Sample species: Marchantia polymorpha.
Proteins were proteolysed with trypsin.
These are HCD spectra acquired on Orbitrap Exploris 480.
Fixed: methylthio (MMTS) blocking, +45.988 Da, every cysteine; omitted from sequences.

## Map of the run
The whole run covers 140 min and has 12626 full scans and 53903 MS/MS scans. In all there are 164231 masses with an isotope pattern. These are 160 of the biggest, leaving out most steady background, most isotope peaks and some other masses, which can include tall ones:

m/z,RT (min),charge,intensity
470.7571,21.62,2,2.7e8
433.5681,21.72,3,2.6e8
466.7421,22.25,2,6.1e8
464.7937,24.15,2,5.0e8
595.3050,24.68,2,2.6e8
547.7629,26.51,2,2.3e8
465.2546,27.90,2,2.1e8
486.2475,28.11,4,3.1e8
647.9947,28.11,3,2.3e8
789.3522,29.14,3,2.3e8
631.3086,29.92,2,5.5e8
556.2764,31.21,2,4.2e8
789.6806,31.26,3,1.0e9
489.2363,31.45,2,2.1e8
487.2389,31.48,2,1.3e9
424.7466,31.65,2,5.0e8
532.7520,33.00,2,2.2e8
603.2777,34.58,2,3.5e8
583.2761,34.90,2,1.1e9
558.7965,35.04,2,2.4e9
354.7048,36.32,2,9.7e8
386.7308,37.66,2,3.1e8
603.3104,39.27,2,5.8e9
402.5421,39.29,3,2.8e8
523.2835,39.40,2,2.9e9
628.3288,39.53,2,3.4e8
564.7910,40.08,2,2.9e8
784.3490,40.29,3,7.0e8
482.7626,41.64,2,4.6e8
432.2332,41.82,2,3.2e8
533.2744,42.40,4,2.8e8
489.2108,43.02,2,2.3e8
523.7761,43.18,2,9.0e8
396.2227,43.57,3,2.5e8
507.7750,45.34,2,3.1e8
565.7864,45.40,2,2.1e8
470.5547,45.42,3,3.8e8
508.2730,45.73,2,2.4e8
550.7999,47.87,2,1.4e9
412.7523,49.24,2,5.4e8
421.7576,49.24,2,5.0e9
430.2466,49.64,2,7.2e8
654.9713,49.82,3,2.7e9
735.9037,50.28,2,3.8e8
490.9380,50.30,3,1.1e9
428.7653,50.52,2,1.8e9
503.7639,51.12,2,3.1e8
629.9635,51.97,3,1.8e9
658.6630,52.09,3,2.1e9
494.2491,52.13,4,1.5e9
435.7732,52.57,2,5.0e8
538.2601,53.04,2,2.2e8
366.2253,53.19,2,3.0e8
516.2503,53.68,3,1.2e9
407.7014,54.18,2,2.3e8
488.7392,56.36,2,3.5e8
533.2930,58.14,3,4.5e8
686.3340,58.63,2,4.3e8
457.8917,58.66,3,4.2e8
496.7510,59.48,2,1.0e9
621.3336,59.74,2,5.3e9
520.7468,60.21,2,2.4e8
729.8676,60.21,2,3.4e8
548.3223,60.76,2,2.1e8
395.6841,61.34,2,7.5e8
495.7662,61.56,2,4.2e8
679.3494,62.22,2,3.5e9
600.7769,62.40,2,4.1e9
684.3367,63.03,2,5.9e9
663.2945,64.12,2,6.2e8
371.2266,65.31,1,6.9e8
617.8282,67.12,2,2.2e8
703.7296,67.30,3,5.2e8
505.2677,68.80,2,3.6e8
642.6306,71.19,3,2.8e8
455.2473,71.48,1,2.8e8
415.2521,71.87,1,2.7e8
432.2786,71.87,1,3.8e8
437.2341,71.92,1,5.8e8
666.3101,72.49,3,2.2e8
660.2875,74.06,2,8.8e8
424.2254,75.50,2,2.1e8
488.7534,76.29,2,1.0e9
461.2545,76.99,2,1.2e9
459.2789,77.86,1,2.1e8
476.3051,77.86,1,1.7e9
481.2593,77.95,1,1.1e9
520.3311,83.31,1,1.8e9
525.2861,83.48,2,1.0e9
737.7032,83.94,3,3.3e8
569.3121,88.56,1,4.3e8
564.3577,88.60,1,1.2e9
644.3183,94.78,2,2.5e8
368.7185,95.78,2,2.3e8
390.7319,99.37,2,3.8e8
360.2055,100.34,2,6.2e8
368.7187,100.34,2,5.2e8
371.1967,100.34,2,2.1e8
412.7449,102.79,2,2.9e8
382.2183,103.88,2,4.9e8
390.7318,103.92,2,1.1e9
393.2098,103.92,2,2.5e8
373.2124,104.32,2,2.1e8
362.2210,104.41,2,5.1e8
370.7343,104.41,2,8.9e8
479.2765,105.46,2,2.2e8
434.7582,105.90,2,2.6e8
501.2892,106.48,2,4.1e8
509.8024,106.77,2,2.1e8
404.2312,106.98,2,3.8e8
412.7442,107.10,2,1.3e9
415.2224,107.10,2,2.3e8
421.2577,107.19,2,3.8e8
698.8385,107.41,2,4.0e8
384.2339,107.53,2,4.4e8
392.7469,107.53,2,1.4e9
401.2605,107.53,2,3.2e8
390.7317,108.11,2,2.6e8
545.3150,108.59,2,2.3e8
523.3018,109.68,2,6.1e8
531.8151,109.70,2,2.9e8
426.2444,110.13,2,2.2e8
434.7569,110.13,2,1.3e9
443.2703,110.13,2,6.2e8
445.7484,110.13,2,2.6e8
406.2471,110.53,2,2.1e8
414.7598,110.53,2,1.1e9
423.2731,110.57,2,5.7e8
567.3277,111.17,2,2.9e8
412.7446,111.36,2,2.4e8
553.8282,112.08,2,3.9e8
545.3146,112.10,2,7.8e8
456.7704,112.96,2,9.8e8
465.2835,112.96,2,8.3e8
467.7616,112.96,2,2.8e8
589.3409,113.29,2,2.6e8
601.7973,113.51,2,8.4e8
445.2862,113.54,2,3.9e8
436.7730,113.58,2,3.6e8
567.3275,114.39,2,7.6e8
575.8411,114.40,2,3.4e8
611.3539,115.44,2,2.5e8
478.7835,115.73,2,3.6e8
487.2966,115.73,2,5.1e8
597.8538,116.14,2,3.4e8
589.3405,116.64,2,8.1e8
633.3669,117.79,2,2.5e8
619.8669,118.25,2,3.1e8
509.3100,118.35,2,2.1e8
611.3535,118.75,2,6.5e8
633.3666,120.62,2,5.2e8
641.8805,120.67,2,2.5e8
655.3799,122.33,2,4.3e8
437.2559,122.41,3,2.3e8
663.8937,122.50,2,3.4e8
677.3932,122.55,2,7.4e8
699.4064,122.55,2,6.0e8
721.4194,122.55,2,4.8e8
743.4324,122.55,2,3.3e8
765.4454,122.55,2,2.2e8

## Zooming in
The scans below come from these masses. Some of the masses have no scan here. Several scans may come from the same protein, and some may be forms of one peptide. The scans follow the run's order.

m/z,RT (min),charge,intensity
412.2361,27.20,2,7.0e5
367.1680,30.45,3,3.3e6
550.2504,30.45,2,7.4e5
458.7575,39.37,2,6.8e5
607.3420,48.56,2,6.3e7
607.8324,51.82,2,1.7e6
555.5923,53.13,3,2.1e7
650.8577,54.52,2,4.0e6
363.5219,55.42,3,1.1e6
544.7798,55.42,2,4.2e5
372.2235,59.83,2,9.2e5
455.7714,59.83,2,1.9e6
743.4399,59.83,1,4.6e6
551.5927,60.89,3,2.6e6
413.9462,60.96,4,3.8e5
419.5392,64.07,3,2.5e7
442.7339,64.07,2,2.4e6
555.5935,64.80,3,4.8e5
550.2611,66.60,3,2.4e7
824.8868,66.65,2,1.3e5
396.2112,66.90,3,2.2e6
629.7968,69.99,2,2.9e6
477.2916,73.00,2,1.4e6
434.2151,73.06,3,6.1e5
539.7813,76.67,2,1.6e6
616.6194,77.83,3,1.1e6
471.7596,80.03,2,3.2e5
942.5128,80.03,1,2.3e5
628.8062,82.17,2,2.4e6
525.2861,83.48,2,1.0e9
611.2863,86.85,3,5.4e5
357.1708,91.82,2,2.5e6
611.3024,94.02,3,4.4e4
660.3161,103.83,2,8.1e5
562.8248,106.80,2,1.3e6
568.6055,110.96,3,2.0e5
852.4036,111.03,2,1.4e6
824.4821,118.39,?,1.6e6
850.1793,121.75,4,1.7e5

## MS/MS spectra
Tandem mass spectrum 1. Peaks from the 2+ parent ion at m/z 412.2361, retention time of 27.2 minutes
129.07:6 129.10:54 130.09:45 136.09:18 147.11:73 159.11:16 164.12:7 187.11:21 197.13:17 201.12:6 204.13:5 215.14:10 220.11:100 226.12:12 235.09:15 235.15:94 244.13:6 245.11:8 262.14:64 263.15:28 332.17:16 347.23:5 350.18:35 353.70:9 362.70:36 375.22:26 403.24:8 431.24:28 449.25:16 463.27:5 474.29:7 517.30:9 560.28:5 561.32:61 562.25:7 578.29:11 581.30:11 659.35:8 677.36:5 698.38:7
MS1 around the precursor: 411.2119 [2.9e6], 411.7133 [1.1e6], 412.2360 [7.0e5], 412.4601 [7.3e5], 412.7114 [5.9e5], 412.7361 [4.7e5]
Leading candidate: [+26.0157]-VHSVIDK
Confidence: 0.90
Protein: Plasma membrane ATPase (Mp_3g12390, A0AAF6B024)
Fragment annotation:
a(2): 235.15
y(1): 147.11
y(2): 262.14
y(5): 561.32
y(1)-H2O: 129.10
y(1)-NH3: 130.09
b(3): 350.18
b(4)-H2O: 431.24
b(2): 263.15
y(3): 375.22
int SV: 187.11
b(3)-H2O: 332.17
b(4): 449.25
int SV-CO: 159.11
b(6)-H2O: 659.35
y(2)-NH3: 245.11
y(6): 698.38
y(4): 474.29
y(2)-H2O: 244.13
b(6): 677.36

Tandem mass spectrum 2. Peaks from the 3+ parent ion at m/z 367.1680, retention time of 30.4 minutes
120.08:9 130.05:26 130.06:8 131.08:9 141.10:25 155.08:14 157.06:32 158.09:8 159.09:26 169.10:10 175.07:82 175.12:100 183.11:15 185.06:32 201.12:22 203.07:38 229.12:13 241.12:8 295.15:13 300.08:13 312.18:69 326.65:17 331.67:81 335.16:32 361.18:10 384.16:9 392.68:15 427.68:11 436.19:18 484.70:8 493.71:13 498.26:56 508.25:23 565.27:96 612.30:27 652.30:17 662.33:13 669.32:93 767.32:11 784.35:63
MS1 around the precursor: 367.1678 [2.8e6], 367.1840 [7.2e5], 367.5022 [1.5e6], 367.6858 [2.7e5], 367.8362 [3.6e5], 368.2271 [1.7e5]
Leading candidate: IDSDGNWHR
Confidence: 0.99
Protein: Plasma membrane ATPase (Mp_3g12390, A0AAF6B024)
Fragment annotation:
y(1): 175.12
y(5): 669.32
int DS-CO: 175.07
y(2): 312.18
y(6): 784.35
y(3): 498.26
int DS: 203.07
int DS-H2O: 185.06
y(5)++: 335.16
y(4): 612.30
imm. W: 159.09
a(2): 201.12
y(7)++: 436.19
y(5)-NH3++: 326.65
y(5)-NH3: 652.30
y(6)++: 392.68
b(2): 229.12
y(8)++: 493.71
y(2)-NH3: 295.15
y(7)-NH3++: 427.68
y(6)-NH3: 767.32
y(6)-NH3++: 384.16
y(1)-NH3: 158.09
y(3)-NH3++: 241.12
y(8)-H2O++: 484.70

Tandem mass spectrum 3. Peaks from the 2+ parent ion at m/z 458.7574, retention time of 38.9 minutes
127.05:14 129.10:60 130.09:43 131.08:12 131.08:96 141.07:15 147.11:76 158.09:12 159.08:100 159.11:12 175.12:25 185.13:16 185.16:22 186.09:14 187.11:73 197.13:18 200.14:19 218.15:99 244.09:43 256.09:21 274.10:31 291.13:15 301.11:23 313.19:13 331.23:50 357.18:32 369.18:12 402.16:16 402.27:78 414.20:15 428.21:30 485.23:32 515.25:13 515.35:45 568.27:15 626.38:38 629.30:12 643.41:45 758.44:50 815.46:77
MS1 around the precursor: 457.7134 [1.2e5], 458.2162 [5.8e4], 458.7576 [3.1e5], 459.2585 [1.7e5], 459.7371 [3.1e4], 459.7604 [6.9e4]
Leading candidate: TGDQLAIAK
Confidence: 0.99
Protein: Plasma membrane ATPase (Mp_3g12390, A0AAF6B024)
Fragment annotation:
b(2): 159.08
y(2): 218.15
a(2): 131.08
y(4): 402.27
y(8): 815.46
y(1): 147.11
y(1)-H2O: 129.10
y(3): 331.23
y(7): 758.44
y(5): 515.35
y(6): 643.41
int DQ: 244.09
y(1)-NH3: 130.09
y(6)-NH3: 626.38
int DQL: 357.18
b(3): 274.10
int DQLA: 428.21
int GDQ: 301.11
b(3)-H2O: 256.09
y(2)-H2O: 200.14
b(4): 402.16
int LA: 185.13
b(6)-H2O: 568.27
int GDQL: 414.20
b(2)-H2O: 141.07
int QLA: 313.19
b(5): 515.25

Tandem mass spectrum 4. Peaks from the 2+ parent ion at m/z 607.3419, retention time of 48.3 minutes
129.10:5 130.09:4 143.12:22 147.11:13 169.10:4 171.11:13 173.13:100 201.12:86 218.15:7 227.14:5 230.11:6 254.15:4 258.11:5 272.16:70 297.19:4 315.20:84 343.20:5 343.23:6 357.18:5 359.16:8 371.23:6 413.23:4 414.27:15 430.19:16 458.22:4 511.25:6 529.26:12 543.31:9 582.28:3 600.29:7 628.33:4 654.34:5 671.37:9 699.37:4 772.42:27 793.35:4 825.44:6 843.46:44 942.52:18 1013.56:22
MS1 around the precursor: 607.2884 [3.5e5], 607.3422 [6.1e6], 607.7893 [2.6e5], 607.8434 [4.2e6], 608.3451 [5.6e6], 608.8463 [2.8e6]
Leading candidate: SLAVATQEVPAK
Confidence: 0.99
Protein: Plasma membrane ATPase (Mp_3g12390, A0AAF6B024)
Fragment annotation:
a(2): 173.13
b(2): 201.12
y(3): 315.20
b(3): 272.16
y(8): 843.46
y(7): 772.42
int AV-CO: 143.12
y(10): 1013.56
y(9): 942.52
int ATQE: 430.19
y(4): 414.27
y(1): 147.11
int AV: 171.11
b(6): 543.31
b(7): 671.37
int TQE: 359.16
y(2): 218.15
int TQ: 230.11
y(8)-H2O: 825.44
a(4): 343.23
b(4): 371.23
y(1)-H2O: 129.10
int AVAT: 343.20
int QEV: 357.18
int QE: 258.11
b(7)-NH3: 654.34
int TQEV: 458.22
int PA: 169.10
y(3)-H2O: 297.19
b(3)-H2O: 254.15
y(1)-NH3: 130.09
y(8)-H2O++: 413.23

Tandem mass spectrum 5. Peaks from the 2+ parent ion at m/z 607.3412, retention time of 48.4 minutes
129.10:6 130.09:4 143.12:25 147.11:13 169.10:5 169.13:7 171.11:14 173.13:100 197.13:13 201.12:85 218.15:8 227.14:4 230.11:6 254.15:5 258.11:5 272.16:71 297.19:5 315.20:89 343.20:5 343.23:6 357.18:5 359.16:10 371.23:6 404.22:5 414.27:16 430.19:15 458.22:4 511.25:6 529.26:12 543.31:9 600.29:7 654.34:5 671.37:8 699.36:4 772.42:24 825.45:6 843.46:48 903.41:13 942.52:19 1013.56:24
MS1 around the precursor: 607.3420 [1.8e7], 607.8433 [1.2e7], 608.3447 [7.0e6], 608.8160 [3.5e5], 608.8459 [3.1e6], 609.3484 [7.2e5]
Same precursor as scan 4 and at about the same time. Shared peaks include that scan's y(1), y(2), y(3), y(4), y(7), y(8), y(9) and y(10).
Leading candidate: SLAVATQEVPAK
Confidence: 0.99
Protein: Plasma membrane ATPase (Mp_3g12390, A0AAF6B024)
Fragment annotation:
a(2): 173.13
y(3): 315.20
b(2): 201.12
b(3): 272.16
y(8): 843.46
int AV-CO: 143.12
y(7): 772.42
y(10): 1013.56
y(9): 942.52
y(4): 414.27
int ATQE: 430.19
int AV: 171.11
int VP: 197.13
y(1): 147.11
int TQE: 359.16
b(6): 543.31
y(2): 218.15
b(7): 671.37
int VP-CO: 169.13
a(4): 343.23
b(4): 371.23
int TQ: 230.11
y(8)-H2O: 825.45
y(1)-H2O: 129.10
int QEV: 357.18
int QE: 258.11
int PA: 169.10
y(3)-H2O: 297.19
int AVAT: 343.20
b(7)-NH3: 654.34
b(3)-H2O: 254.15
int TQEV: 458.22
y(1)-NH3: 130.09

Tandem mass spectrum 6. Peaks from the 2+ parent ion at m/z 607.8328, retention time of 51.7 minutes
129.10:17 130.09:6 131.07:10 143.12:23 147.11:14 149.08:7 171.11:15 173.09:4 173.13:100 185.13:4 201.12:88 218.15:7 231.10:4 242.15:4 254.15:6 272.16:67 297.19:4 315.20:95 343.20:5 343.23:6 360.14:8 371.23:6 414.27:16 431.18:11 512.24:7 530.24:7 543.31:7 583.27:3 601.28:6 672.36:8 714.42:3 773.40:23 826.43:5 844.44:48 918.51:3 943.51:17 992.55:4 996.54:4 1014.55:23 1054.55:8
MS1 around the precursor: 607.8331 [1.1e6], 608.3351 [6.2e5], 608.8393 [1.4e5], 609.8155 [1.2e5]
Relative to scan 4, the neutral mass is about 0.98 Da heavier. Recurring here: scan 4's b(2), b(3), b(4), b(6), y(1), y(2), y(3) and y(4). Shifted by that mass: scan 4's b(7) to 672.36, y(7) to 773.40, y(8) to 844.44, y(9) to 943.51, y(10) to 1014.55.
Leading candidate: SLAVATQ[+0.9840]EVPAK
Confidence: 0.99
Protein: Plasma membrane ATPase (Mp_3g12390, A0AAF6B024)
Fragment annotation:
a(2): 173.13
y(3): 315.20
b(2): 201.12
b(3): 272.16
y(8): 844.44
int AV-CO: 143.12
y(7): 773.40
y(10): 1014.55
y(1)-H2O: 129.10
y(9): 943.51
y(4): 414.27
int AV: 171.11
y(1): 147.11
int ATQ[+0.9840]E: 431.18
b(7): 672.36
int TQ[+0.9840]E: 360.14
y(2): 218.15
b(6): 543.31
b(4): 371.23
a(4): 343.23
y(1)-NH3: 130.09
b(3)-H2O: 254.15
int AVAT: 343.20
y(8)-H2O: 826.43
y(3)-H2O: 297.19
int TQ[+0.9840]: 231.10
int AVA: 242.15
int AT: 173.09
int LA: 185.13
y(10)-H2O: 996.54

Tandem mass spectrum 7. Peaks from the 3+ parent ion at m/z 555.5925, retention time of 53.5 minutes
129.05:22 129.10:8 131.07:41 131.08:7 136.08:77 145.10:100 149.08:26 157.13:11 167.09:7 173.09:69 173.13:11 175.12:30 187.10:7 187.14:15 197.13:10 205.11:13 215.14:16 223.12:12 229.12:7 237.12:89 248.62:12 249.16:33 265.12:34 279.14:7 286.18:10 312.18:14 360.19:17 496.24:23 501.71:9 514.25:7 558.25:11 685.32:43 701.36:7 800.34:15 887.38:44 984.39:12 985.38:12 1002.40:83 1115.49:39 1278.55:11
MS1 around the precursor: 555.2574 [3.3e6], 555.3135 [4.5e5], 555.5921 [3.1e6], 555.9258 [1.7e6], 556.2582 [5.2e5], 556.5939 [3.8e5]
Leading candidate: TAITYIDSDGNW[+15.9949]HR
Confidence: 0.90
Protein: Plasma membrane ATPase (Mp_3g12390, A0AAF6B024)
Fragment annotation:
a(2): 145.10
int TY-CO: 237.12
y(8): 1002.40
imm. Y: 136.08
b(2): 173.09
y(7): 887.38
y(5): 685.32
y(9): 1115.49
int TY: 265.12
y(1): 175.12
y(3)-H2O: 496.24
int IT: 215.14
y(6): 800.34
int IT-CO: 187.14
y(2): 312.18
y(8)-H2O: 984.39
y(8)-NH3: 985.38
y(9)++: 558.25
y(10): 1278.55
int IT-H2O: 197.13
b(3): 286.18
y(8)++: 501.71
y(3): 514.25
int ID: 229.12

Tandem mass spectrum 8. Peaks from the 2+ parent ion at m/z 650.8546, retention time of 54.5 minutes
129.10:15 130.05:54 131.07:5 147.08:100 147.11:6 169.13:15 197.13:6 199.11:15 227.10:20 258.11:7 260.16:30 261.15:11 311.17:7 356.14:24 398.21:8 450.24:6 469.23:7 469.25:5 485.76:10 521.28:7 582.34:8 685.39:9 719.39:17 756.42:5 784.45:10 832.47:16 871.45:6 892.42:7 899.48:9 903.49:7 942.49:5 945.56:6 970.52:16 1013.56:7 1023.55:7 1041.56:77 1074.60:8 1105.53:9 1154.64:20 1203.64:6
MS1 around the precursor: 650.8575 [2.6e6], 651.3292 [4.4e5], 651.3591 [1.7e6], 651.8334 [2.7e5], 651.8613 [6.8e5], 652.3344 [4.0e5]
Leading candidate: PEEILHLAHNK
Confidence: 0.99
Protein: Plasma membrane ATPase (Mp_3g12390, A0AAF6B024)
Fragment annotation:
b(3): 356.14
b(2): 227.10
y(6): 719.39
y(1)-H2O: 129.10
a(2): 199.11
y(2): 261.15
y(9): 1074.60
y(3): 398.21
y(5): 582.34
b(8): 903.49
b(4): 469.23
y(10): 1203.64
y(1): 147.11
y(8): 945.56
y(4): 469.25

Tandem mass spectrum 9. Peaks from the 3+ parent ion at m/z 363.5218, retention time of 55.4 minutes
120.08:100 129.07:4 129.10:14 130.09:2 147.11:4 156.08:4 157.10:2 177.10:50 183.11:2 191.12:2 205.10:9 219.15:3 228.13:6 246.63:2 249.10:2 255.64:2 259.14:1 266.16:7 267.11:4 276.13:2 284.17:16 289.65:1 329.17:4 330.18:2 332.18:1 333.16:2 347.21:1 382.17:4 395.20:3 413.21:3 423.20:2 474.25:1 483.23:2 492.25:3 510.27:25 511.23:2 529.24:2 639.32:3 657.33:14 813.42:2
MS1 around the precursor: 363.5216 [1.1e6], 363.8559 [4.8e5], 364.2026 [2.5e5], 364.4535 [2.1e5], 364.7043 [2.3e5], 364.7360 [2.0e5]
Leading candidate: GFAGVFPEHK
Confidence: 0.99
Protein: Plasma membrane ATPase (Mp_3g12390, A0AAF6B024)
Fragment annotation:
imm. F: 120.08
a(2): 177.10
y(4): 510.27
y(2): 284.17
y(1)-H2O: 129.10
y(5): 657.33
b(2): 205.10
y(2)-H2O: 266.16
int AGV: 228.13
y(5)++: 329.17
int AG: 129.07
int EH: 267.11
y(1): 147.11
y(3)-H2O: 395.20
y(4)-H2O: 492.25
y(3): 413.21
y(5)-H2O: 639.32
int GV: 157.10
y(1)-NH3: 130.09
int FPEH: 511.23
y(4)++: 255.64
y(7): 813.42
b(3): 276.13
b(4): 333.16
int EH-H2O: 249.10
y(4)-H2O++: 246.63

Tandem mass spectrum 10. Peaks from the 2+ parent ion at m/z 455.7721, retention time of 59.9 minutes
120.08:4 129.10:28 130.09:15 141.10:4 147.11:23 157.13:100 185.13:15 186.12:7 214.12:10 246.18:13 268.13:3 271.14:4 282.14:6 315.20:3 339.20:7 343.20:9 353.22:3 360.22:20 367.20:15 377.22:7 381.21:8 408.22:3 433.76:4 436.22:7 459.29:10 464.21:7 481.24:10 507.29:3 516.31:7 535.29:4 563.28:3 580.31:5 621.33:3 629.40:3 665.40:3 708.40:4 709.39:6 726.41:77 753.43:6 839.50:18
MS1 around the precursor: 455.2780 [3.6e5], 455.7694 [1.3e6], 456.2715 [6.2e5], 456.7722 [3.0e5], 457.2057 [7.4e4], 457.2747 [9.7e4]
Leading candidate: ALN[-17.0265]LGVNVK
Confidence: 0.90
Protein: Plasma membrane ATPase (Mp_3g12390, A0AAF6B024)
Fragment annotation:
a(2): 157.13
y(7): 726.41
y(1)-H2O: 129.10
y(1): 147.11
y(3): 360.22
y(8): 839.50
int N[-17.0265]LGV: 367.20
y(1)-NH3: 130.09
b(2): 185.13
y(2): 246.18
y(4): 459.29
int VN: 214.12
y(3)-NH3: 343.20
int LN[-17.0265]LG: 381.21
b(4)-H2O: 377.22
int VN-CO: 186.12
y(5): 516.31
b(3): 282.14
y(7)-NH3: 709.39
int GVN: 271.14
int N[-17.0265]LG: 268.13
y(6): 629.40
y(6)++: 315.20

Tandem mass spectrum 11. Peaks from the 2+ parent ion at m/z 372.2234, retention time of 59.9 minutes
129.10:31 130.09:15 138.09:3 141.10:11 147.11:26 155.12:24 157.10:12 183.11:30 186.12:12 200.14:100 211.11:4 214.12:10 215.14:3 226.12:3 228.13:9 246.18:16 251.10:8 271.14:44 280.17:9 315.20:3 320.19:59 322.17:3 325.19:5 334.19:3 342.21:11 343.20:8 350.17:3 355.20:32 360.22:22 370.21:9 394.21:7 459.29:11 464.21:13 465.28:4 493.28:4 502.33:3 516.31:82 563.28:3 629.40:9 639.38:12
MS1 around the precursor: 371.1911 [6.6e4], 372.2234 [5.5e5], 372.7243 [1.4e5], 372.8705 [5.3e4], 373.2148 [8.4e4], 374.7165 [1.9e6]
Relative to scan 10, this peptide measures about 167.10 Da lighter. The two peak together, so the shorter may have broken off the longer in the ion source. The peaks in common include scan 10's y(1), y(2), y(3), y(4), y(5), y(6) and y(6)++.
Leading candidate: NLGVNVK
Confidence: 0.99
Protein: Plasma membrane ATPase (Mp_3g12390, A0AAF6B024)
Fragment annotation:
a(2): 200.14
y(5): 516.31
int GVN: 271.14
y(1)-H2O: 129.10
y(1): 147.11
y(3): 360.22
y(2): 246.18
y(1)-NH3: 130.09
int VN-CO: 186.12
int GV: 157.10
y(3)-H2O: 342.21
y(4): 459.29
int VN: 214.12
b(2): 228.13
y(6): 629.40
int GVNV: 370.21
y(3)-NH3: 343.20
b(2)-NH3: 211.11
y(6)++: 315.20

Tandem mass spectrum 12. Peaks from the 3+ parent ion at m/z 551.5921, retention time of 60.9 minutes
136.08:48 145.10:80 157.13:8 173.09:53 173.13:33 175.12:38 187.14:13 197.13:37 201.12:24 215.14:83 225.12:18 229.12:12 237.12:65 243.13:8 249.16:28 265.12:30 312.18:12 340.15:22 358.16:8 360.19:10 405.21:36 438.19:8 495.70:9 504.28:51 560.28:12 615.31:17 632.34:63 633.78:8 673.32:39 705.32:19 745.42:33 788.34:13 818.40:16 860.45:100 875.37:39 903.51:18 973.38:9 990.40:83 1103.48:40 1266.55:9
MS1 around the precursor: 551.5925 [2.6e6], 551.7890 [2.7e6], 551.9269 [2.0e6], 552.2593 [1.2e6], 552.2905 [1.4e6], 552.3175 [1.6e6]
Against scan 7, this peptide measures about 12.00 Da lighter. The peaks in common include that scan's b(2), y(1) and y(2). Shifted by that mass, divided by the ion's charge: scan 7's y(5) to 673.32, y(6) to 788.34, y(7) to 875.37, y(8) to 990.40, y(8)++ to 495.70.
Leading candidate: TAITYIDSDGNW[+3.9949]HR
Confidence: 0.85
Other possibilities: none of these (0.15)
Protein: Plasma membrane ATPase (Mp_3g12390, A0AAF6B024)
Fragment annotation:
y(8): 990.40
a(2): 145.10
b(2): 173.09
imm. Y: 136.08
y(9): 1103.48
y(5): 673.32
y(7): 875.37
y(1): 175.12
y(6): 788.34
y(2): 312.18
y(8)++: 495.70
y(10): 1266.55
y(8)-NH3: 973.38
y(10)++: 633.78
y(7)++: 438.19

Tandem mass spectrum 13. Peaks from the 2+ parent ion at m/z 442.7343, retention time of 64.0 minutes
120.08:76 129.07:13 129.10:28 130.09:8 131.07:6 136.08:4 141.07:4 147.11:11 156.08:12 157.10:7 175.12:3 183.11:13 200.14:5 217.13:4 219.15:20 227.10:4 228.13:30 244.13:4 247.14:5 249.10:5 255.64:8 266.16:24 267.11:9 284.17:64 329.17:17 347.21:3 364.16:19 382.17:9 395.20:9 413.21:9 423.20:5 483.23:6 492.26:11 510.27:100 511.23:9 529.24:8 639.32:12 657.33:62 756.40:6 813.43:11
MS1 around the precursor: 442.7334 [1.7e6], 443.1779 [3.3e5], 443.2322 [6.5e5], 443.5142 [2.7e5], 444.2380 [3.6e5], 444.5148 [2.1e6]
Against scan 9, this peptide measures about 204.09 Da lighter. Shared peaks include scan 9's y(1), y(2), y(3), y(4), y(4)++, y(5), y(5)++ and y(7). Moved by the same mass: scan 9's b(4) to 129.07 (b(2) here).
Leading candidate: AGVFPEHK
Confidence: 0.99
Protein: Plasma membrane ATPase (Mp_3g12390, A0AAF6B024)
Fragment annotation:
y(4): 510.27
imm. F: 120.08
y(2): 284.17
y(5): 657.33
b(3): 228.13
y(1)-H2O: 129.10
y(2)-H2O: 266.16
int VF-CO: 219.15
int PEH: 364.16
y(5)++: 329.17
b(2): 129.07
y(5)-H2O: 639.32
y(4)-H2O: 492.26
y(1): 147.11
y(7): 813.43
y(3)-H2O: 395.20
int FPEH: 511.23
y(3): 413.21
int EH: 267.11
y(4)++: 255.64
y(1)-NH3: 130.09
int GV: 157.10
y(6): 756.40
int VF: 247.14
int EH-H2O: 249.10
a(3): 200.14
int PE: 227.10

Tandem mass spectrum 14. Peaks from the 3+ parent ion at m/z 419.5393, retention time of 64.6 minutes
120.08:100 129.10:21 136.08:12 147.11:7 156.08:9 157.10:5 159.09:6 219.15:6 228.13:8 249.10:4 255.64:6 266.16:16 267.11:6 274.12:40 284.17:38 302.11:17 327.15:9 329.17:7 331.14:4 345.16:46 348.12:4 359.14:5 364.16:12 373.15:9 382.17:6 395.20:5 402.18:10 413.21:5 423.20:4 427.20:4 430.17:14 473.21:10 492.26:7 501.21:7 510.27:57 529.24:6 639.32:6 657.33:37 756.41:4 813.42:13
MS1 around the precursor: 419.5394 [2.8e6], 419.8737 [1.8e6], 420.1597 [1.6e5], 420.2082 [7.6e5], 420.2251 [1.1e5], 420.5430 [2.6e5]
Against scan 9, this peptide measures about 168.05 Da heavier. Recurring here: that scan's y(1), y(2), y(3), y(4), y(4)++, y(5), y(5)++ and y(7). Moved by the same mass: scan 9's b(2) to 373.15 (b(4) here), b(4) to 501.21 (b(6) here).
Leading candidate: AD[-18.0106]GFAGVFPEHK
Confidence: 0.85
Other possibilities: none of these (0.15)
Protein: Plasma membrane ATPase (Mp_3g12390, A0AAF6B024)
Fragment annotation:
imm. F: 120.08
y(4): 510.27
a(4): 345.16
y(2): 284.17
y(5): 657.33
y(1)-H2O: 129.10
int D[-18.0106]GF: 302.11
y(2)-H2O: 266.16
y(7): 813.42
int PEH: 364.16
a(6): 473.21
b(4): 373.15
int AGV: 228.13
y(1): 147.11
y(5)++: 329.17
y(4)-H2O: 492.26
b(6): 501.21
int EH: 267.11
y(4)++: 255.64
y(5)-H2O: 639.32
y(3): 413.21
y(3)-H2O: 395.20
int GV: 157.10
int EH-H2O: 249.10
y(6): 756.41

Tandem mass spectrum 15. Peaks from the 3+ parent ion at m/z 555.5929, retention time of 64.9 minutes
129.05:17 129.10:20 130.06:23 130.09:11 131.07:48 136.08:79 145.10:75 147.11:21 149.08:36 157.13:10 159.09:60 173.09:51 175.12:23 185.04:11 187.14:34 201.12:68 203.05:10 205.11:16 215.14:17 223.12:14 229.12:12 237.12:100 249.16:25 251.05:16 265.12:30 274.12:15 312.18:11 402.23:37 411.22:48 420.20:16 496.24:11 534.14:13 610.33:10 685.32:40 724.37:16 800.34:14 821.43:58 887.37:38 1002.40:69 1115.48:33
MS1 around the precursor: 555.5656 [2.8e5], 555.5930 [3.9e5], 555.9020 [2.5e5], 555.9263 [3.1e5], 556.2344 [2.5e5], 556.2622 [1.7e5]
The same precursor as scan 7, but 11 min later. Recurring here: that scan's b(2), y(1), y(2), y(5), y(6), y(7), y(8) and y(9).
Leading candidate: TAITYIDSDGNW[+15.9949]HR
Confidence: 0.70
Other possibilities: none of these (0.30)
Protein: Plasma membrane ATPase (Mp_3g12390, A0AAF6B024), if the peptide is right
Fragment annotation:
imm. Y: 136.08
a(2): 145.10
y(8): 1002.40
imm. W: 159.09
b(2): 173.09
y(5): 685.32
y(7): 887.37
y(9): 1115.48
y(1): 175.12
y(6): 800.34
y(3)-H2O: 496.24
y(2): 312.18

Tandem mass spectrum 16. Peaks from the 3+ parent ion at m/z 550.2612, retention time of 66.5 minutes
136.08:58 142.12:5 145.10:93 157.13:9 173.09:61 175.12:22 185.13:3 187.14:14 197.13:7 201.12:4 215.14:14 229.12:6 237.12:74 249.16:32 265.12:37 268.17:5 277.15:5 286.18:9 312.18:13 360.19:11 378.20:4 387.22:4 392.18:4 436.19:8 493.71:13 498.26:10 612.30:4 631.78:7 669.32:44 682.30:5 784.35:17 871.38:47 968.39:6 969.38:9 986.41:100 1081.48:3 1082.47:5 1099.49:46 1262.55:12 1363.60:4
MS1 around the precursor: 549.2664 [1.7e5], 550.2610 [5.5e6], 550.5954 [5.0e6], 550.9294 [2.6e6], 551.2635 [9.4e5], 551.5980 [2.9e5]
Relative to scan 12, this peptide measures about 3.99 Da lighter. Shared peaks include that scan's b(2), y(1) and y(2). Shifted by that mass, divided by the ion's charge: that scan's y(5) to 669.32, y(6) to 784.35, y(7) to 871.38, y(7)++ to 436.19, y(8) to 986.41.
Leading candidate: TAITYIDSDGNWHR
Confidence: 0.99
Protein: Plasma membrane ATPase (Mp_3g12390, A0AAF6B024)
Fragment annotation:
y(8): 986.41
a(2): 145.10
int TY-CO: 237.12
b(2): 173.09
imm. Y: 136.08
y(7): 871.38
y(9): 1099.49
y(5): 669.32
int TY: 265.12
int YI-CO: 249.16
y(1): 175.12
y(6): 784.35
int IT-CO: 187.14
int IT: 215.14
y(2): 312.18
y(8)++: 493.71
y(10): 1262.55
int ITY-H2O: 360.19
y(3): 498.26
b(3): 286.18
y(8)-NH3: 969.38
int AI-CO: 157.13
y(7)++: 436.19
int IT-H2O: 197.13
y(10)++: 631.78
y(8)-H2O: 968.39
int ID: 229.12
int YI: 277.15
y(11)++: 682.30
y(9)-NH3: 1082.47
b(3)-H2O: 268.17
y(11): 1363.60
int YID: 392.18
y(4): 612.30
int ID-CO: 201.12
int ITY: 378.20
b(4): 387.22
y(9)-H2O: 1081.48
int AI: 185.13

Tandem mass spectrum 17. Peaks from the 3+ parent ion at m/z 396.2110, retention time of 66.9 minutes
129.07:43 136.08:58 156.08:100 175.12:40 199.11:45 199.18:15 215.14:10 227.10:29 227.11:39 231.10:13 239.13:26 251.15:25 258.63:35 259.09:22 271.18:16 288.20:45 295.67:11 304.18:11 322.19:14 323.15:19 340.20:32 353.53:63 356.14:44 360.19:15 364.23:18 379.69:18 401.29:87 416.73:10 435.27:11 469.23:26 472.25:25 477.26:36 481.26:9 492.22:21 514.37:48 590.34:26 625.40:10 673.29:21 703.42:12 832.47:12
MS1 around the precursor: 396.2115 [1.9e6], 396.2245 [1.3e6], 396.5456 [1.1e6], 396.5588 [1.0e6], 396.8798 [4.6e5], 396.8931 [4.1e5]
Leading candidate: GAPEEILHLAH
Confidence: 0.99
Protein: Plasma membrane ATPase (Mp_3g12390, A0AAF6B024)
Fragment annotation:
y(1): 156.08
y(9)+++: 353.53
int PEE: 356.14
b(2): 129.07
y(2): 227.11
y(4): 477.26
y(3): 340.20
y(5): 590.34
y(4)++: 239.13
int PEEI: 469.23
y(8)-H2O++: 472.25
int ILH: 364.23
y(3)-H2O: 322.19
y(7): 832.47
y(6): 703.42
y(5)++: 295.67
int LHLA: 435.27
y(7)++: 416.73
y(8)++: 481.26

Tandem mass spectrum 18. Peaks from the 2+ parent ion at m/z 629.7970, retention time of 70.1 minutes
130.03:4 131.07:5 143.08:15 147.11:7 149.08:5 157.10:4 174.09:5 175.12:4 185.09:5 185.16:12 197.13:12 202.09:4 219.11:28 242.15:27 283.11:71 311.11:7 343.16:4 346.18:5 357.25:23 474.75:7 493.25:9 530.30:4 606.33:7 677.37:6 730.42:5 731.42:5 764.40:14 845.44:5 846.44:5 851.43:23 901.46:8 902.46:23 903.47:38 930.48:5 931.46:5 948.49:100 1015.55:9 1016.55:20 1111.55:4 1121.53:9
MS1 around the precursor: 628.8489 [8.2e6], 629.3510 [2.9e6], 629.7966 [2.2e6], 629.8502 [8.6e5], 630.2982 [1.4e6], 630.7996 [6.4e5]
Leading candidate: M[+15.9949]YPSSALFGNR
Confidence: 0.99
Protein: Plasma membrane ATPase (Mp_3g12390, A0AAF6B024)
Fragment annotation:
y(9): 948.49
a(2): 283.11
y(8): 851.43
y(7): 764.40
y(4): 493.25
y(5): 606.33
b(2): 311.11
y(9)++: 474.75
y(6): 677.37
y(9)-H2O: 930.48
int PS: 185.09
y(9)-NH3: 931.46
y(3): 346.18
int PS-CO: 157.10
y(1): 175.12
int PSSA: 343.16
y(10): 1111.55

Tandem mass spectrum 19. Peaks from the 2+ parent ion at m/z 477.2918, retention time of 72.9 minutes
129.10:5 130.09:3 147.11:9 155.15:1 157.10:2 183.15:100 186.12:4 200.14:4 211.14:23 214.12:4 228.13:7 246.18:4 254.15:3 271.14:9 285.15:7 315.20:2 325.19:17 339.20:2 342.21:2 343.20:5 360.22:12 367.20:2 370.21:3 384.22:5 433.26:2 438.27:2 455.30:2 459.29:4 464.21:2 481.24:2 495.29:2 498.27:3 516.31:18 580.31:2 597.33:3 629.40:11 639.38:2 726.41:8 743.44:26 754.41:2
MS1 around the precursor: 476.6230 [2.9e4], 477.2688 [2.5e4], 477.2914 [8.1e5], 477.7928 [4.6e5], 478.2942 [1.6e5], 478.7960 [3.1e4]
Relative to scan 10, the neutral mass is about 43.04 Da heavier. Recurring here: that scan's y(1), y(2), y(3), y(4), y(5), y(6) and y(6)++. Shifted by that mass: scan 10's b(3) to 325.19.
Leading candidate: [+26.0157]-ALNLGVNVK
Confidence: 0.85
Other possibilities: none of these (0.15)
Protein: Plasma membrane ATPase (Mp_3g12390, A0AAF6B024)
Fragment annotation:
a(2): 183.15
y(7): 743.44
b(2): 211.14
y(5): 516.31
b(3): 325.19
y(3): 360.22
y(6): 629.40
int GVN: 271.14
y(1): 147.11
y(7)-NH3: 726.41
int LN: 228.13
int NLG: 285.15
y(3)-NH3: 343.20
y(1)-H2O: 129.10
int NLGV: 384.22
int LN-CO: 200.14
y(2): 246.18
int VN-CO: 186.12
y(4): 459.29
int VN: 214.12
y(1)-NH3: 130.09
int GVNV: 370.21
b(4): 438.27
y(3)-H2O: 342.21
int GV: 157.10
b(5): 495.29
y(6)++: 315.20

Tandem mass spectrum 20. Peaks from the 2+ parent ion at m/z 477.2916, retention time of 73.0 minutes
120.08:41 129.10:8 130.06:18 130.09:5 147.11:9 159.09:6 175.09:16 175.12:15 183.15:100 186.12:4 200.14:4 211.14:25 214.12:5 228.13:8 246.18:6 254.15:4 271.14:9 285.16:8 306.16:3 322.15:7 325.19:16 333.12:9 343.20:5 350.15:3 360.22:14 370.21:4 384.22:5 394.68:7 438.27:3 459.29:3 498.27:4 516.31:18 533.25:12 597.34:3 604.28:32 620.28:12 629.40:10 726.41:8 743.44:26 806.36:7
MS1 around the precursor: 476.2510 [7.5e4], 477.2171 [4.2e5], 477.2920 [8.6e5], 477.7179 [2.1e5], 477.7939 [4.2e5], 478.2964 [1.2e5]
Same precursor as scan 19 and at about the same time. The peaks in common include scan 19's b(4), y(1), y(2), y(3), y(4), y(5), y(6) and y(7).
Leading candidate: [+26.0157]-ALNLGVNVK
Confidence: 0.85
Other possibilities: none of these (0.15)
Protein: Plasma membrane ATPase (Mp_3g12390, A0AAF6B024)
Fragment annotation:
a(2): 183.15
y(7): 743.44
b(2): 211.14
y(5): 516.31
b(3): 325.19
y(3): 360.22
y(6): 629.40
int GVN: 271.14
y(1): 147.11
int LN: 228.13
int NLG: 285.16
y(1)-H2O: 129.10
y(7)-NH3: 726.41
y(2): 246.18
int NLGV: 384.22
y(1)-NH3: 130.09
y(3)-NH3: 343.20
int VN: 214.12
int LN-CO: 200.14
int VN-CO: 186.12
int GVNV: 370.21
y(4): 459.29
b(4): 438.27

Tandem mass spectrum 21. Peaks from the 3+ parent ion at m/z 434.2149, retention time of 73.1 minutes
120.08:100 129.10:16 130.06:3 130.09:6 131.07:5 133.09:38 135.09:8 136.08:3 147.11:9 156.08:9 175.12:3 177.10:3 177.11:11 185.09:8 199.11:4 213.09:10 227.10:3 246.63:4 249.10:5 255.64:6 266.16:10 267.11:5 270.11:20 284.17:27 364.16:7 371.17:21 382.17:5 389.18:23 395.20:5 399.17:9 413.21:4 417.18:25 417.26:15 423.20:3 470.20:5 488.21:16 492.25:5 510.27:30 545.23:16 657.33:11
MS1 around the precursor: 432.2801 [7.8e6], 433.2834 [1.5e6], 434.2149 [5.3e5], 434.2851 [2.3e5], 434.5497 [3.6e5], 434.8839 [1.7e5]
Compared with scan 14, the neutral mass is about 44.03 Da heavier. The peaks in common include scan 14's y(1), y(2), y(3), y(4), y(4)++ and y(5). Moved by the same mass: that scan's b(4) to 417.18, b(6) to 545.23.
Leading candidate: [+26.0157]-ADGFAGVFPEHK
Confidence: 0.90
Protein: Plasma membrane ATPase (Mp_3g12390, A0AAF6B024)
Fragment annotation:
imm. F: 120.08
y(4): 510.27
y(2): 284.17
b(4): 417.18
a(4): 389.18
b(3): 270.11
y(1)-H2O: 129.10
b(5): 488.21
b(6): 545.23
y(5): 657.33
y(2)-H2O: 266.16
b(2): 213.09
b(4)-H2O: 399.17
y(1): 147.11
a(2): 185.09
int PEH: 364.16
y(4)++: 255.64
y(1)-NH3: 130.09
int EH: 267.11
y(3)-H2O: 395.20
b(5)-H2O: 470.20
y(4)-H2O: 492.25
int EH-H2O: 249.10
y(3): 413.21
y(4)-H2O++: 246.63
int PE-CO: 199.11
int PE: 227.10

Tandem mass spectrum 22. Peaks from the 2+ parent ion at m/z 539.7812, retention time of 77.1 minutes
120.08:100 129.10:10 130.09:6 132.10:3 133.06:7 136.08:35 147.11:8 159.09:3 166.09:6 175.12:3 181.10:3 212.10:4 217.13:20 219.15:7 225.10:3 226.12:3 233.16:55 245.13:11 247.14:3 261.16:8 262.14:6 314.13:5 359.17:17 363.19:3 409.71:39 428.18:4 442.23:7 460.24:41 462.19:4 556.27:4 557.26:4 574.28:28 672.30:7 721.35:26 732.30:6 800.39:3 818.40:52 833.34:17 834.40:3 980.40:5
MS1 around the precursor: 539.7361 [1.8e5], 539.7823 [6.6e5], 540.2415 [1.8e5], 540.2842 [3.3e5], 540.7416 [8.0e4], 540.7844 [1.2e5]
Leading candidate: FLPFNPTDK
Confidence: 0.99
Protein: Plasma membrane ATPase (Mp_3g12390, A0AAF6B024)
Fragment annotation:
imm. F: 120.08
a(2): 233.16
y(7): 818.40
y(4): 460.24
y(7)++: 409.71
y(5): 574.28
y(6): 721.35
int PF-CO: 217.13
int PFN: 359.17
int PF: 245.13
y(1)-H2O: 129.10
b(2): 261.16
y(1): 147.11
y(4)-H2O: 442.23
int PFNPTD: 672.30
y(1)-NH3: 130.09
y(2): 262.14
int PTD: 314.13
int NP: 212.10
y(5)-H2O: 556.27
int NPTD: 428.18
y(3): 363.19
b(7)-NH3: 800.39

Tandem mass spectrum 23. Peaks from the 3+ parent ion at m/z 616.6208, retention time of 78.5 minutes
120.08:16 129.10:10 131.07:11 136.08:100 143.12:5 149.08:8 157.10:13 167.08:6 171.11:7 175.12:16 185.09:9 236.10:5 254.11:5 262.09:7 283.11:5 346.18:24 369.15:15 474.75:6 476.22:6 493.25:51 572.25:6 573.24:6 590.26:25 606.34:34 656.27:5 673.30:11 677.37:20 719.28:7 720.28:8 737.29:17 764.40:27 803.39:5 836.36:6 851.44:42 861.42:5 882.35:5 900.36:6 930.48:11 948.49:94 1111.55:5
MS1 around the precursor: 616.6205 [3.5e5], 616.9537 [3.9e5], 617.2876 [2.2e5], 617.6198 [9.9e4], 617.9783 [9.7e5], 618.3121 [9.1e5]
Compared with scan 18, this peptide measures about 589.26 Da heavier. The peaks in common include scan 18's y(4), y(5), y(6), y(7), y(8), y(9), y(9)++ and y(10). Moved by the same mass: that scan's b(2) to 900.36 (b(8) here).
Leading candidate: LGM[+15.9949]GTNM[+15.9949]YPSSALFGNR
Confidence: 0.90
Protein: Plasma membrane ATPase (Mp_3g12390, A0AAF6B024)
Fragment annotation:
imm. Y: 136.08
y(9): 948.49
y(4): 493.25
y(8): 851.44
y(5): 606.34
y(7): 764.40
b(6): 590.26
y(3): 346.18
y(6): 677.37
b(7): 737.29
imm. F: 120.08
y(1): 175.12
int PS-CO: 157.10
y(9)-H2O: 930.48
b(7)-CH4SO: 673.30
int PS: 185.09
int NM[+15.9949]: 262.09
b(2): 171.11
b(7)-H2O: 719.28
b(6)-H2O: 572.25
y(9)++: 474.75
b(8): 900.36
b(8)-CH4SO: 836.36
b(6)-NH3: 573.24
int PS-H2O: 167.08
y(10): 1111.55
b(8)-H2O: 882.35
a(2): 143.12

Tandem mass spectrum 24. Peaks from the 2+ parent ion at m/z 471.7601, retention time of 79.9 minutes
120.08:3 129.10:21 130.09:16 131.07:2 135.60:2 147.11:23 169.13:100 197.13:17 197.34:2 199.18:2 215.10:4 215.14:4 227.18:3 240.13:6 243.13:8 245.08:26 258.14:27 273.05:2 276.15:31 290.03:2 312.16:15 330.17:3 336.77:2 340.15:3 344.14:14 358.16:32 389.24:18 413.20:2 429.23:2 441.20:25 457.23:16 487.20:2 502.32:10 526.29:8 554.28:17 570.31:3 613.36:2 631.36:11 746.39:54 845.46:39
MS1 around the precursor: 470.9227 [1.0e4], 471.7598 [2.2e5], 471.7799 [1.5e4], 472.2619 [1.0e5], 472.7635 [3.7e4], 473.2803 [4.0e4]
Leading candidate: PVDELIEK
Confidence: 0.99
Protein: Plasma membrane ATPase (Mp_3g12390, A0AAF6B024)
Fragment annotation:
a(2): 169.13
y(6): 746.39
y(7): 845.46
int DEL: 358.16
y(2): 276.15
y(2)-H2O: 258.14
int DE: 245.08
b(4): 441.20
y(1): 147.11
y(1)-H2O: 129.10
y(3): 389.24
b(2): 197.13
b(5): 554.28
y(1)-NH3: 130.09
int VDEL: 457.23
b(3): 312.16
int VDE: 344.14
y(5): 631.36
y(4): 502.32
int EL: 243.13
a(5): 526.29
int EL-CO: 215.14
int VD: 215.10
int DEL-H2O: 340.15
int LI: 227.18
y(5)-H2O: 613.36
int LI-CO: 199.18
a(4): 413.20

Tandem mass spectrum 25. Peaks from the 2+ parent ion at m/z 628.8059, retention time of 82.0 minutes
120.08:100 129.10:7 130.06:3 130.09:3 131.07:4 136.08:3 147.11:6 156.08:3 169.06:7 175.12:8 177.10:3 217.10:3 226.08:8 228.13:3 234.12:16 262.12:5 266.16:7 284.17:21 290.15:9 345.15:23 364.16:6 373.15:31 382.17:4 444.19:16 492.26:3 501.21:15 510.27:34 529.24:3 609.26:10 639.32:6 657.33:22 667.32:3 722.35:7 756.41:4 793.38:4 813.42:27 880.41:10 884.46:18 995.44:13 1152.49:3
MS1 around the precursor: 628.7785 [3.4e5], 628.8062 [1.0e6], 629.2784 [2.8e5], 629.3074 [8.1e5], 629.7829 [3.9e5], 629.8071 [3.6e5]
The same neutral mass as scan 14, in a different charge state, but 17 min later. Shared peaks include scan 14's b(4), b(6), y(1), y(2), y(4), y(5), y(6) and y(7).
Leading candidate: AD[-18.0106]GFAGVFPEHK
Confidence: 0.90
Protein: Plasma membrane ATPase (Mp_3g12390, A0AAF6B024)
Fragment annotation:
imm. F: 120.08
y(4): 510.27
b(4): 373.15
y(7): 813.42
a(4): 345.15
y(5): 657.33
y(2): 284.17
y(8): 884.46
b(5): 444.19
b(6): 501.21
b(3): 226.08
y(2)-H2O: 266.16
y(1)-H2O: 129.10
b(2): 169.06
int PEH: 364.16
y(1): 147.11
y(5)-H2O: 639.32
y(6): 756.41
y(4)-H2O: 492.26
y(1)-NH3: 130.09
int AGV: 228.13

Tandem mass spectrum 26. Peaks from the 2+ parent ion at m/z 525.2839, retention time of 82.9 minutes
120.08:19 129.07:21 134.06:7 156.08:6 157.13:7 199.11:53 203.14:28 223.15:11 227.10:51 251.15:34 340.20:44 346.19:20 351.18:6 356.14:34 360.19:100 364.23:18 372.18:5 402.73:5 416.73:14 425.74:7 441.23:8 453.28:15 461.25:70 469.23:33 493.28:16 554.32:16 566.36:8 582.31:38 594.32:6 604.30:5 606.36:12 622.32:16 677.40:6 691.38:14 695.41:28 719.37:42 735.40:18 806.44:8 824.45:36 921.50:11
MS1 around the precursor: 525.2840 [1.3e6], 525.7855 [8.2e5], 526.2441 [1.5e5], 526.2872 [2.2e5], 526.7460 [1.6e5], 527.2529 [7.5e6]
Relative to scan 17, this peptide measures about 137.06 Da lighter. Shared peaks include that scan's b(2). Shifted by that mass: that scan's y(3) to 203.14 (y(2) here), y(4) to 340.20 (y(3) here), y(5) to 453.28 (y(4) here), y(6) to 566.36 (y(5) here), y(7) to 695.41 (y(6) here).
Leading candidate: GAPEEILHLA
Confidence: 0.99
Protein: Plasma membrane ATPase (Mp_3g12390, A0AAF6B024)
Fragment annotation:
y(8)++: 461.25
y(3): 340.20
int PEEILH: 719.37
int PEEIL: 582.31
y(7): 824.45
int PEE: 356.14
int PEEI: 469.23
y(6): 695.41
y(2): 203.14
b(2): 129.07
int ILH: 364.23
int EILH: 493.28
y(4): 453.28
y(8): 921.50
y(7)-H2O: 806.44
y(5): 566.36
y(6)-H2O: 677.40
int EEI: 372.18

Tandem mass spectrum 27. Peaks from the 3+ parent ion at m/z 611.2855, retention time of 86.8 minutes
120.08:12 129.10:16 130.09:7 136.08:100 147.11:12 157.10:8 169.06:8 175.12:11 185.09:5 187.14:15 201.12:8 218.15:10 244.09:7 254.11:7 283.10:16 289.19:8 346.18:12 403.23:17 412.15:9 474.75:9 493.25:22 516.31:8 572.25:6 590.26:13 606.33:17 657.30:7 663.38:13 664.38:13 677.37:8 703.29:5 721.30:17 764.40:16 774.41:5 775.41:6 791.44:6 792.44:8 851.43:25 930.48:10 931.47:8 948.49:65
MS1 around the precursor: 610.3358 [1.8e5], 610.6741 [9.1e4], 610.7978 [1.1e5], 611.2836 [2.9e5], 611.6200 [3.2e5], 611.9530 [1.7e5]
Compared with scan 23, this peptide measures about 16.01 Da lighter. Shared peaks include scan 23's y(3), y(4), y(5), y(6), y(7), y(8), y(9) and y(9)++. Moved by the same mass: scan 23's b(7) to 721.30.
Leading candidate: LGM[+15.9949]GTNMYPSSALFGNR
Confidence: 0.98
Protein: Plasma membrane ATPase (Mp_3g12390, A0AAF6B024)
Fragment annotation:
imm. Y: 136.08
y(9): 948.49
y(8): 851.43
y(4): 493.25
b(7): 721.30
y(5): 606.33
y(7): 764.40
b(6): 590.26
imm. F: 120.08
y(3): 346.18
y(1): 175.12
y(9)-H2O: 930.48
y(9)++: 474.75
y(6): 677.37
int PS-CO: 157.10
b(7)-CH4SO: 657.30
b(6)-H2O: 572.25
int PS: 185.09
b(7)-H2O: 703.29

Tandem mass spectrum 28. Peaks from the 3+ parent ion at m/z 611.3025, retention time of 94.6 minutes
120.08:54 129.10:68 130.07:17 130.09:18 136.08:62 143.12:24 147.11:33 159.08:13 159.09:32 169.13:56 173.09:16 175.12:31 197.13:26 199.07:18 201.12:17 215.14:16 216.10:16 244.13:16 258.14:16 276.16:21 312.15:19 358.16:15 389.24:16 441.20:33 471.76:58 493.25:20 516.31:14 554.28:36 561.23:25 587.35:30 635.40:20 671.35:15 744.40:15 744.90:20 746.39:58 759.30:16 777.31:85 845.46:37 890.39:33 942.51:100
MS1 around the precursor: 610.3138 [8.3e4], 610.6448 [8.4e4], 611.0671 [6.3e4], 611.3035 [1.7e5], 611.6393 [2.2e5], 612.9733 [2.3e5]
Compared with scan 24, the neutral mass is about 889.38 Da heavier. The peaks in common include that scan's y(1), y(2), y(3), y(6) and y(7).
Leading candidate: KDDAMSELPVDELIEK
Confidence: 0.99
Protein: Plasma membrane ATPase (Mp_3g12390, A0AAF6B024)
Fragment annotation:
y(8): 942.51
b(7): 777.31
y(1)-H2O: 129.10
y(6): 746.39
y(8)++: 471.76
int PV-CO: 169.13
y(7): 845.46
int PVDEL: 554.28
int PVDE: 441.20
y(1): 147.11
b(8): 890.39
int PV: 197.13
b(5): 561.23
y(2): 276.16
int PVD: 312.15
y(1)-NH3: 130.09
y(2)-H2O: 258.14
b(2): 244.13
b(7)-H2O: 759.30
y(3): 389.24
int DEL: 358.16

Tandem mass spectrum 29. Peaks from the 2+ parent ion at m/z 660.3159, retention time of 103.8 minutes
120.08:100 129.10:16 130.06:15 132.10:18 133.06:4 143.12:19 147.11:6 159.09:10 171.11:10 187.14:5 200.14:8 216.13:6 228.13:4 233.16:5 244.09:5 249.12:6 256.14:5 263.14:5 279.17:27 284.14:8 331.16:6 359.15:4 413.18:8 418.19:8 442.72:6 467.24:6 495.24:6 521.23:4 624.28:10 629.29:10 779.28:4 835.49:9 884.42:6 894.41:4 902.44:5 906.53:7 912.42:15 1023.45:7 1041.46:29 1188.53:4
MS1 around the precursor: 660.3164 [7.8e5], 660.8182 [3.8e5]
Leading candidate: SKDSPGGPWEFL
Confidence: 0.99
Protein: Plasma membrane ATPase (Mp_3g12390, A0AAF6B024)
Fragment annotation:
imm. F: 120.08
b(10): 1041.46
y(2): 279.17
y(1): 132.10
b(9): 912.42
imm. W: 159.09
b(7): 629.29
int PGGPWE: 624.28
int PWE: 413.18
int PW: 284.14
b(4): 418.19
b(10)-H2O: 1023.45
int PGGPW: 495.24
b(2): 216.13
y(8)-H2O: 884.42
b(3): 331.16
int PW-CO: 256.14
y(8): 902.44
b(10)++: 521.23
b(9)-H2O: 894.41
b(11): 1188.53

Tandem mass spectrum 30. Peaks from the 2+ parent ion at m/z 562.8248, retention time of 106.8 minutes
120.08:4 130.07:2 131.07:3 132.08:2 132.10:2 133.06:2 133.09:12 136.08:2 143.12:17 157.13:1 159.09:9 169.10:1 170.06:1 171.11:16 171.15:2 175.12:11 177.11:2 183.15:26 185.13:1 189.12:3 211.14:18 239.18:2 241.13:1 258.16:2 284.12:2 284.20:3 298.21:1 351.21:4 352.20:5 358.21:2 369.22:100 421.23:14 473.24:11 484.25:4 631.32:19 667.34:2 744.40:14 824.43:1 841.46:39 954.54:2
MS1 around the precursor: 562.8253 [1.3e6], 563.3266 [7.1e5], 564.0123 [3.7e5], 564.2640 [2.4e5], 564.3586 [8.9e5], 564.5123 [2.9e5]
Leading candidate: GLLPLFDPPR
Confidence: 0.99
Protein: Plasma membrane ATPase (Mp_3g12390, A0AAF6B024)
Fragment annotation:
y(3): 369.22
y(7): 841.46
int LP-CO: 183.15
y(5): 631.32
int LP: 211.14
a(2): 143.12
b(2): 171.11
y(7)++: 421.23
y(6): 744.40
y(1): 175.12
int PLFD: 473.24
y(3)-NH3: 352.20
imm. F: 120.08
y(3)-H2O: 351.21
y(4): 484.25
b(3): 284.20
int PLFDPP: 667.34
y(8): 954.54
int PLF: 358.21
y(7)-NH3: 824.43

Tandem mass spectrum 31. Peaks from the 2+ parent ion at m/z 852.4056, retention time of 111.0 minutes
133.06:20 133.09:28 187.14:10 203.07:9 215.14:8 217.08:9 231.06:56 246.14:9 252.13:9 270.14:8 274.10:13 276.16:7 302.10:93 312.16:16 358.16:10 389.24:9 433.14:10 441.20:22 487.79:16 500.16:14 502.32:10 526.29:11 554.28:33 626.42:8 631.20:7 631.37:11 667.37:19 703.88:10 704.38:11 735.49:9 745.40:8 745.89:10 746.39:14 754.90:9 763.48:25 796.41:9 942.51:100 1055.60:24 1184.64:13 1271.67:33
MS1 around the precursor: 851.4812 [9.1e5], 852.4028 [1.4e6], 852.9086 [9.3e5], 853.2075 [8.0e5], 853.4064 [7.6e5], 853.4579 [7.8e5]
Against scan 28, the neutral mass is about 128.09 Da lighter. The peaks in common include that scan's y(2), y(3), y(6) and y(8). Shifted by that mass: that scan's b(5) to 433.14 (b(4) here).
Leading candidate: DDAMSELPVDELIEK
Confidence: 0.99
Protein: Plasma membrane ATPase (Mp_3g12390, A0AAF6B024)
Fragment annotation:
y(8): 942.51
b(3): 302.10
b(2): 231.06
int PVDEL: 554.28
y(11): 1271.67
y(9): 1055.60
int PVDE: 441.20
int PVDELI: 667.37
int PVD: 312.16
y(6): 746.39
y(10): 1184.64
a(3): 274.10
y(5): 631.37
y(4): 502.32
int DEL: 358.16
b(4): 433.14
y(3): 389.24
a(2): 203.07
int SE: 217.08
b(6)-H2O: 631.20
y(2): 276.16

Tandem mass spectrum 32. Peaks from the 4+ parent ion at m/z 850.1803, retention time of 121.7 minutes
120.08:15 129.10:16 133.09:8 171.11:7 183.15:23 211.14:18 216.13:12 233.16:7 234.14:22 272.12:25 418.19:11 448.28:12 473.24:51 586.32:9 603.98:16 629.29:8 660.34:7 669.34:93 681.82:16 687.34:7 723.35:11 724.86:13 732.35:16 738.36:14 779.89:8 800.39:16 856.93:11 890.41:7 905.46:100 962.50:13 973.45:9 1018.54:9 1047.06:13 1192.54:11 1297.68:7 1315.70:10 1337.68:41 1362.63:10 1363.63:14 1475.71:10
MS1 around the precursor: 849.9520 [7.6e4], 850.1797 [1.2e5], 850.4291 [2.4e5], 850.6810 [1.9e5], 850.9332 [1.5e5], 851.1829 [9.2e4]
Leading candidate: SKDSPGGPW[+3.9949]EFLGLLPLFDPPRHDSAETISK
Confidence: 0.35
Other possibilities: none of these (0.65)
Protein: Plasma membrane ATPase (Mp_3g12390, A0AAF6B024), if the peptide is right
Fragment annotation:
y(16)++: 905.46
y(12)++: 669.34
int PLFD: 473.24
y(12): 1337.68
int LP-CO: 183.15
y(2): 234.14
int LP: 211.14
y(16)+++: 603.98
y(1)-H2O: 129.10
b(13)++: 681.82
y(14)++: 800.39
imm. F: 120.08
b(14)++: 738.36
b(13) M+1: 1363.63
y(19)++: 1047.06
b(2): 216.13
y(4): 448.28
b(11): 1192.54
y(15)++: 856.93
b(4): 418.19
b(14): 1475.71
b(13): 1362.63
y(18)++: 1018.54
b(7): 629.29
y(12)-H2O++: 660.34
int LG: 171.11

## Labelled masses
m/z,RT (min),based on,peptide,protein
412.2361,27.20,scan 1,[+26.0157]-VHSVIDK,Plasma membrane ATPase (A0AAF6B024)
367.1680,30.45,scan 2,IDSDGNWHR,Plasma membrane ATPase (A0AAF6B024)
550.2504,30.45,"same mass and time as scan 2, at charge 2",IDSDGNWHR,Plasma membrane ATPase (A0AAF6B024)
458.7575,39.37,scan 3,TGDQLAIAK,Plasma membrane ATPase (A0AAF6B024)
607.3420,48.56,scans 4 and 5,SLAVATQEVPAK,Plasma membrane ATPase (A0AAF6B024)
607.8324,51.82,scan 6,SLAVATQ[+0.9840]EVPAK,Plasma membrane ATPase (A0AAF6B024)
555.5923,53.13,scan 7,TAITYIDSDGNW[+15.9949]HR,Plasma membrane ATPase (A0AAF6B024)
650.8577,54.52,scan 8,PEEILHLAHNK,Plasma membrane ATPase (A0AAF6B024)
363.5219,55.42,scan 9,GFAGVFPEHK,Plasma membrane ATPase (A0AAF6B024)
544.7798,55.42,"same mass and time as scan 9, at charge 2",GFAGVFPEHK,Plasma membrane ATPase (A0AAF6B024)
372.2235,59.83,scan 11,NLGVNVK,Plasma membrane ATPase (A0AAF6B024)
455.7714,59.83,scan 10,ALN[-17.0265]LGVNVK,Plasma membrane ATPase (A0AAF6B024)
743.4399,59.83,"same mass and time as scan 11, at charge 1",NLGVNVK,Plasma membrane ATPase (A0AAF6B024)
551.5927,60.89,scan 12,TAITYIDSDGNW[+3.9949]HR,Plasma membrane ATPase (A0AAF6B024)
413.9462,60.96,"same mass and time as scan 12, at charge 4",TAITYIDSDGNW[+3.9949]HR,Plasma membrane ATPase (A0AAF6B024)
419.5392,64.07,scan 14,AD[-18.0106]GFAGVFPEHK,Plasma membrane ATPase (A0AAF6B024)
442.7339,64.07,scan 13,AGVFPEHK,Plasma membrane ATPase (A0AAF6B024)
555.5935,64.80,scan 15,TAITYIDSDGNW[+15.9949]HR (uncertain),"Plasma membrane ATPase (A0AAF6B024), if the peptide is right"
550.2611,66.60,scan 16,TAITYIDSDGNWHR,Plasma membrane ATPase (A0AAF6B024)
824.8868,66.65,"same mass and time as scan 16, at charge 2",TAITYIDSDGNWHR,Plasma membrane ATPase (A0AAF6B024)
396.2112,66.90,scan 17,GAPEEILHLAH,Plasma membrane ATPase (A0AAF6B024)
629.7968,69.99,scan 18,M[+15.9949]YPSSALFGNR,Plasma membrane ATPase (A0AAF6B024)
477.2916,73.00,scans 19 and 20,[+26.0157]-ALNLGVNVK,Plasma membrane ATPase (A0AAF6B024)
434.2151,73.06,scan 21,[+26.0157]-ADGFAGVFPEHK,Plasma membrane ATPase (A0AAF6B024)
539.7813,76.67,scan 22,FLPFNPTDK,Plasma membrane ATPase (A0AAF6B024)
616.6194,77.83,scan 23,LGM[+15.9949]GTNM[+15.9949]YPSSALFGNR,Plasma membrane ATPase (A0AAF6B024)
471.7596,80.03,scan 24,PVDELIEK,Plasma membrane ATPase (A0AAF6B024)
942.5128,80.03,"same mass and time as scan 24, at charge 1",PVDELIEK,Plasma membrane ATPase (A0AAF6B024)
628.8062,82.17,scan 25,AD[-18.0106]GFAGVFPEHK,Plasma membrane ATPase (A0AAF6B024)
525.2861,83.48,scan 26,GAPEEILHLA,Plasma membrane ATPase (A0AAF6B024)
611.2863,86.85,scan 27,LGM[+15.9949]GTNMYPSSALFGNR,Plasma membrane ATPase (A0AAF6B024)
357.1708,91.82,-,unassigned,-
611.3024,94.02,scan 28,KDDAMSELPVDELIEK,Plasma membrane ATPase (A0AAF6B024)
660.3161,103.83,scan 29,SKDSPGGPWEFL,Plasma membrane ATPase (A0AAF6B024)
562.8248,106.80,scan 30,GLLPLFDPPR,Plasma membrane ATPase (A0AAF6B024)
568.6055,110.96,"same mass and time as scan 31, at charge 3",DDAMSELPVDELIEK,Plasma membrane ATPase (A0AAF6B024)
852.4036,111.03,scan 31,DDAMSELPVDELIEK,Plasma membrane ATPase (A0AAF6B024)
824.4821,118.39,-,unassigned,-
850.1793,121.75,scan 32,SKDSPGGPW[+3.9949]EFLGLLPLFDPPRHDSAETISK (only a guess),"Plasma membrane ATPase (A0AAF6B024), if the peptide is right"

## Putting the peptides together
- Scans 1, 2, 3, 4, 5, 6, 7, 8, 9, 10, 11, 12, 13, 14, 16, 17, 18, 19, 20, 21, 22, 23, 24, 25, 26, 27, 28, 29, 30 and 31: 21 peptides of Plasma membrane ATPase (Mp_3g12390, A0AAF6B024). These scans cover residues 401-409, 411-424, 428-440, 447-453, 461-494, 504-512, 515-523 and 529-573 of its 952 residues. Scans 15 and 32 may belong here too.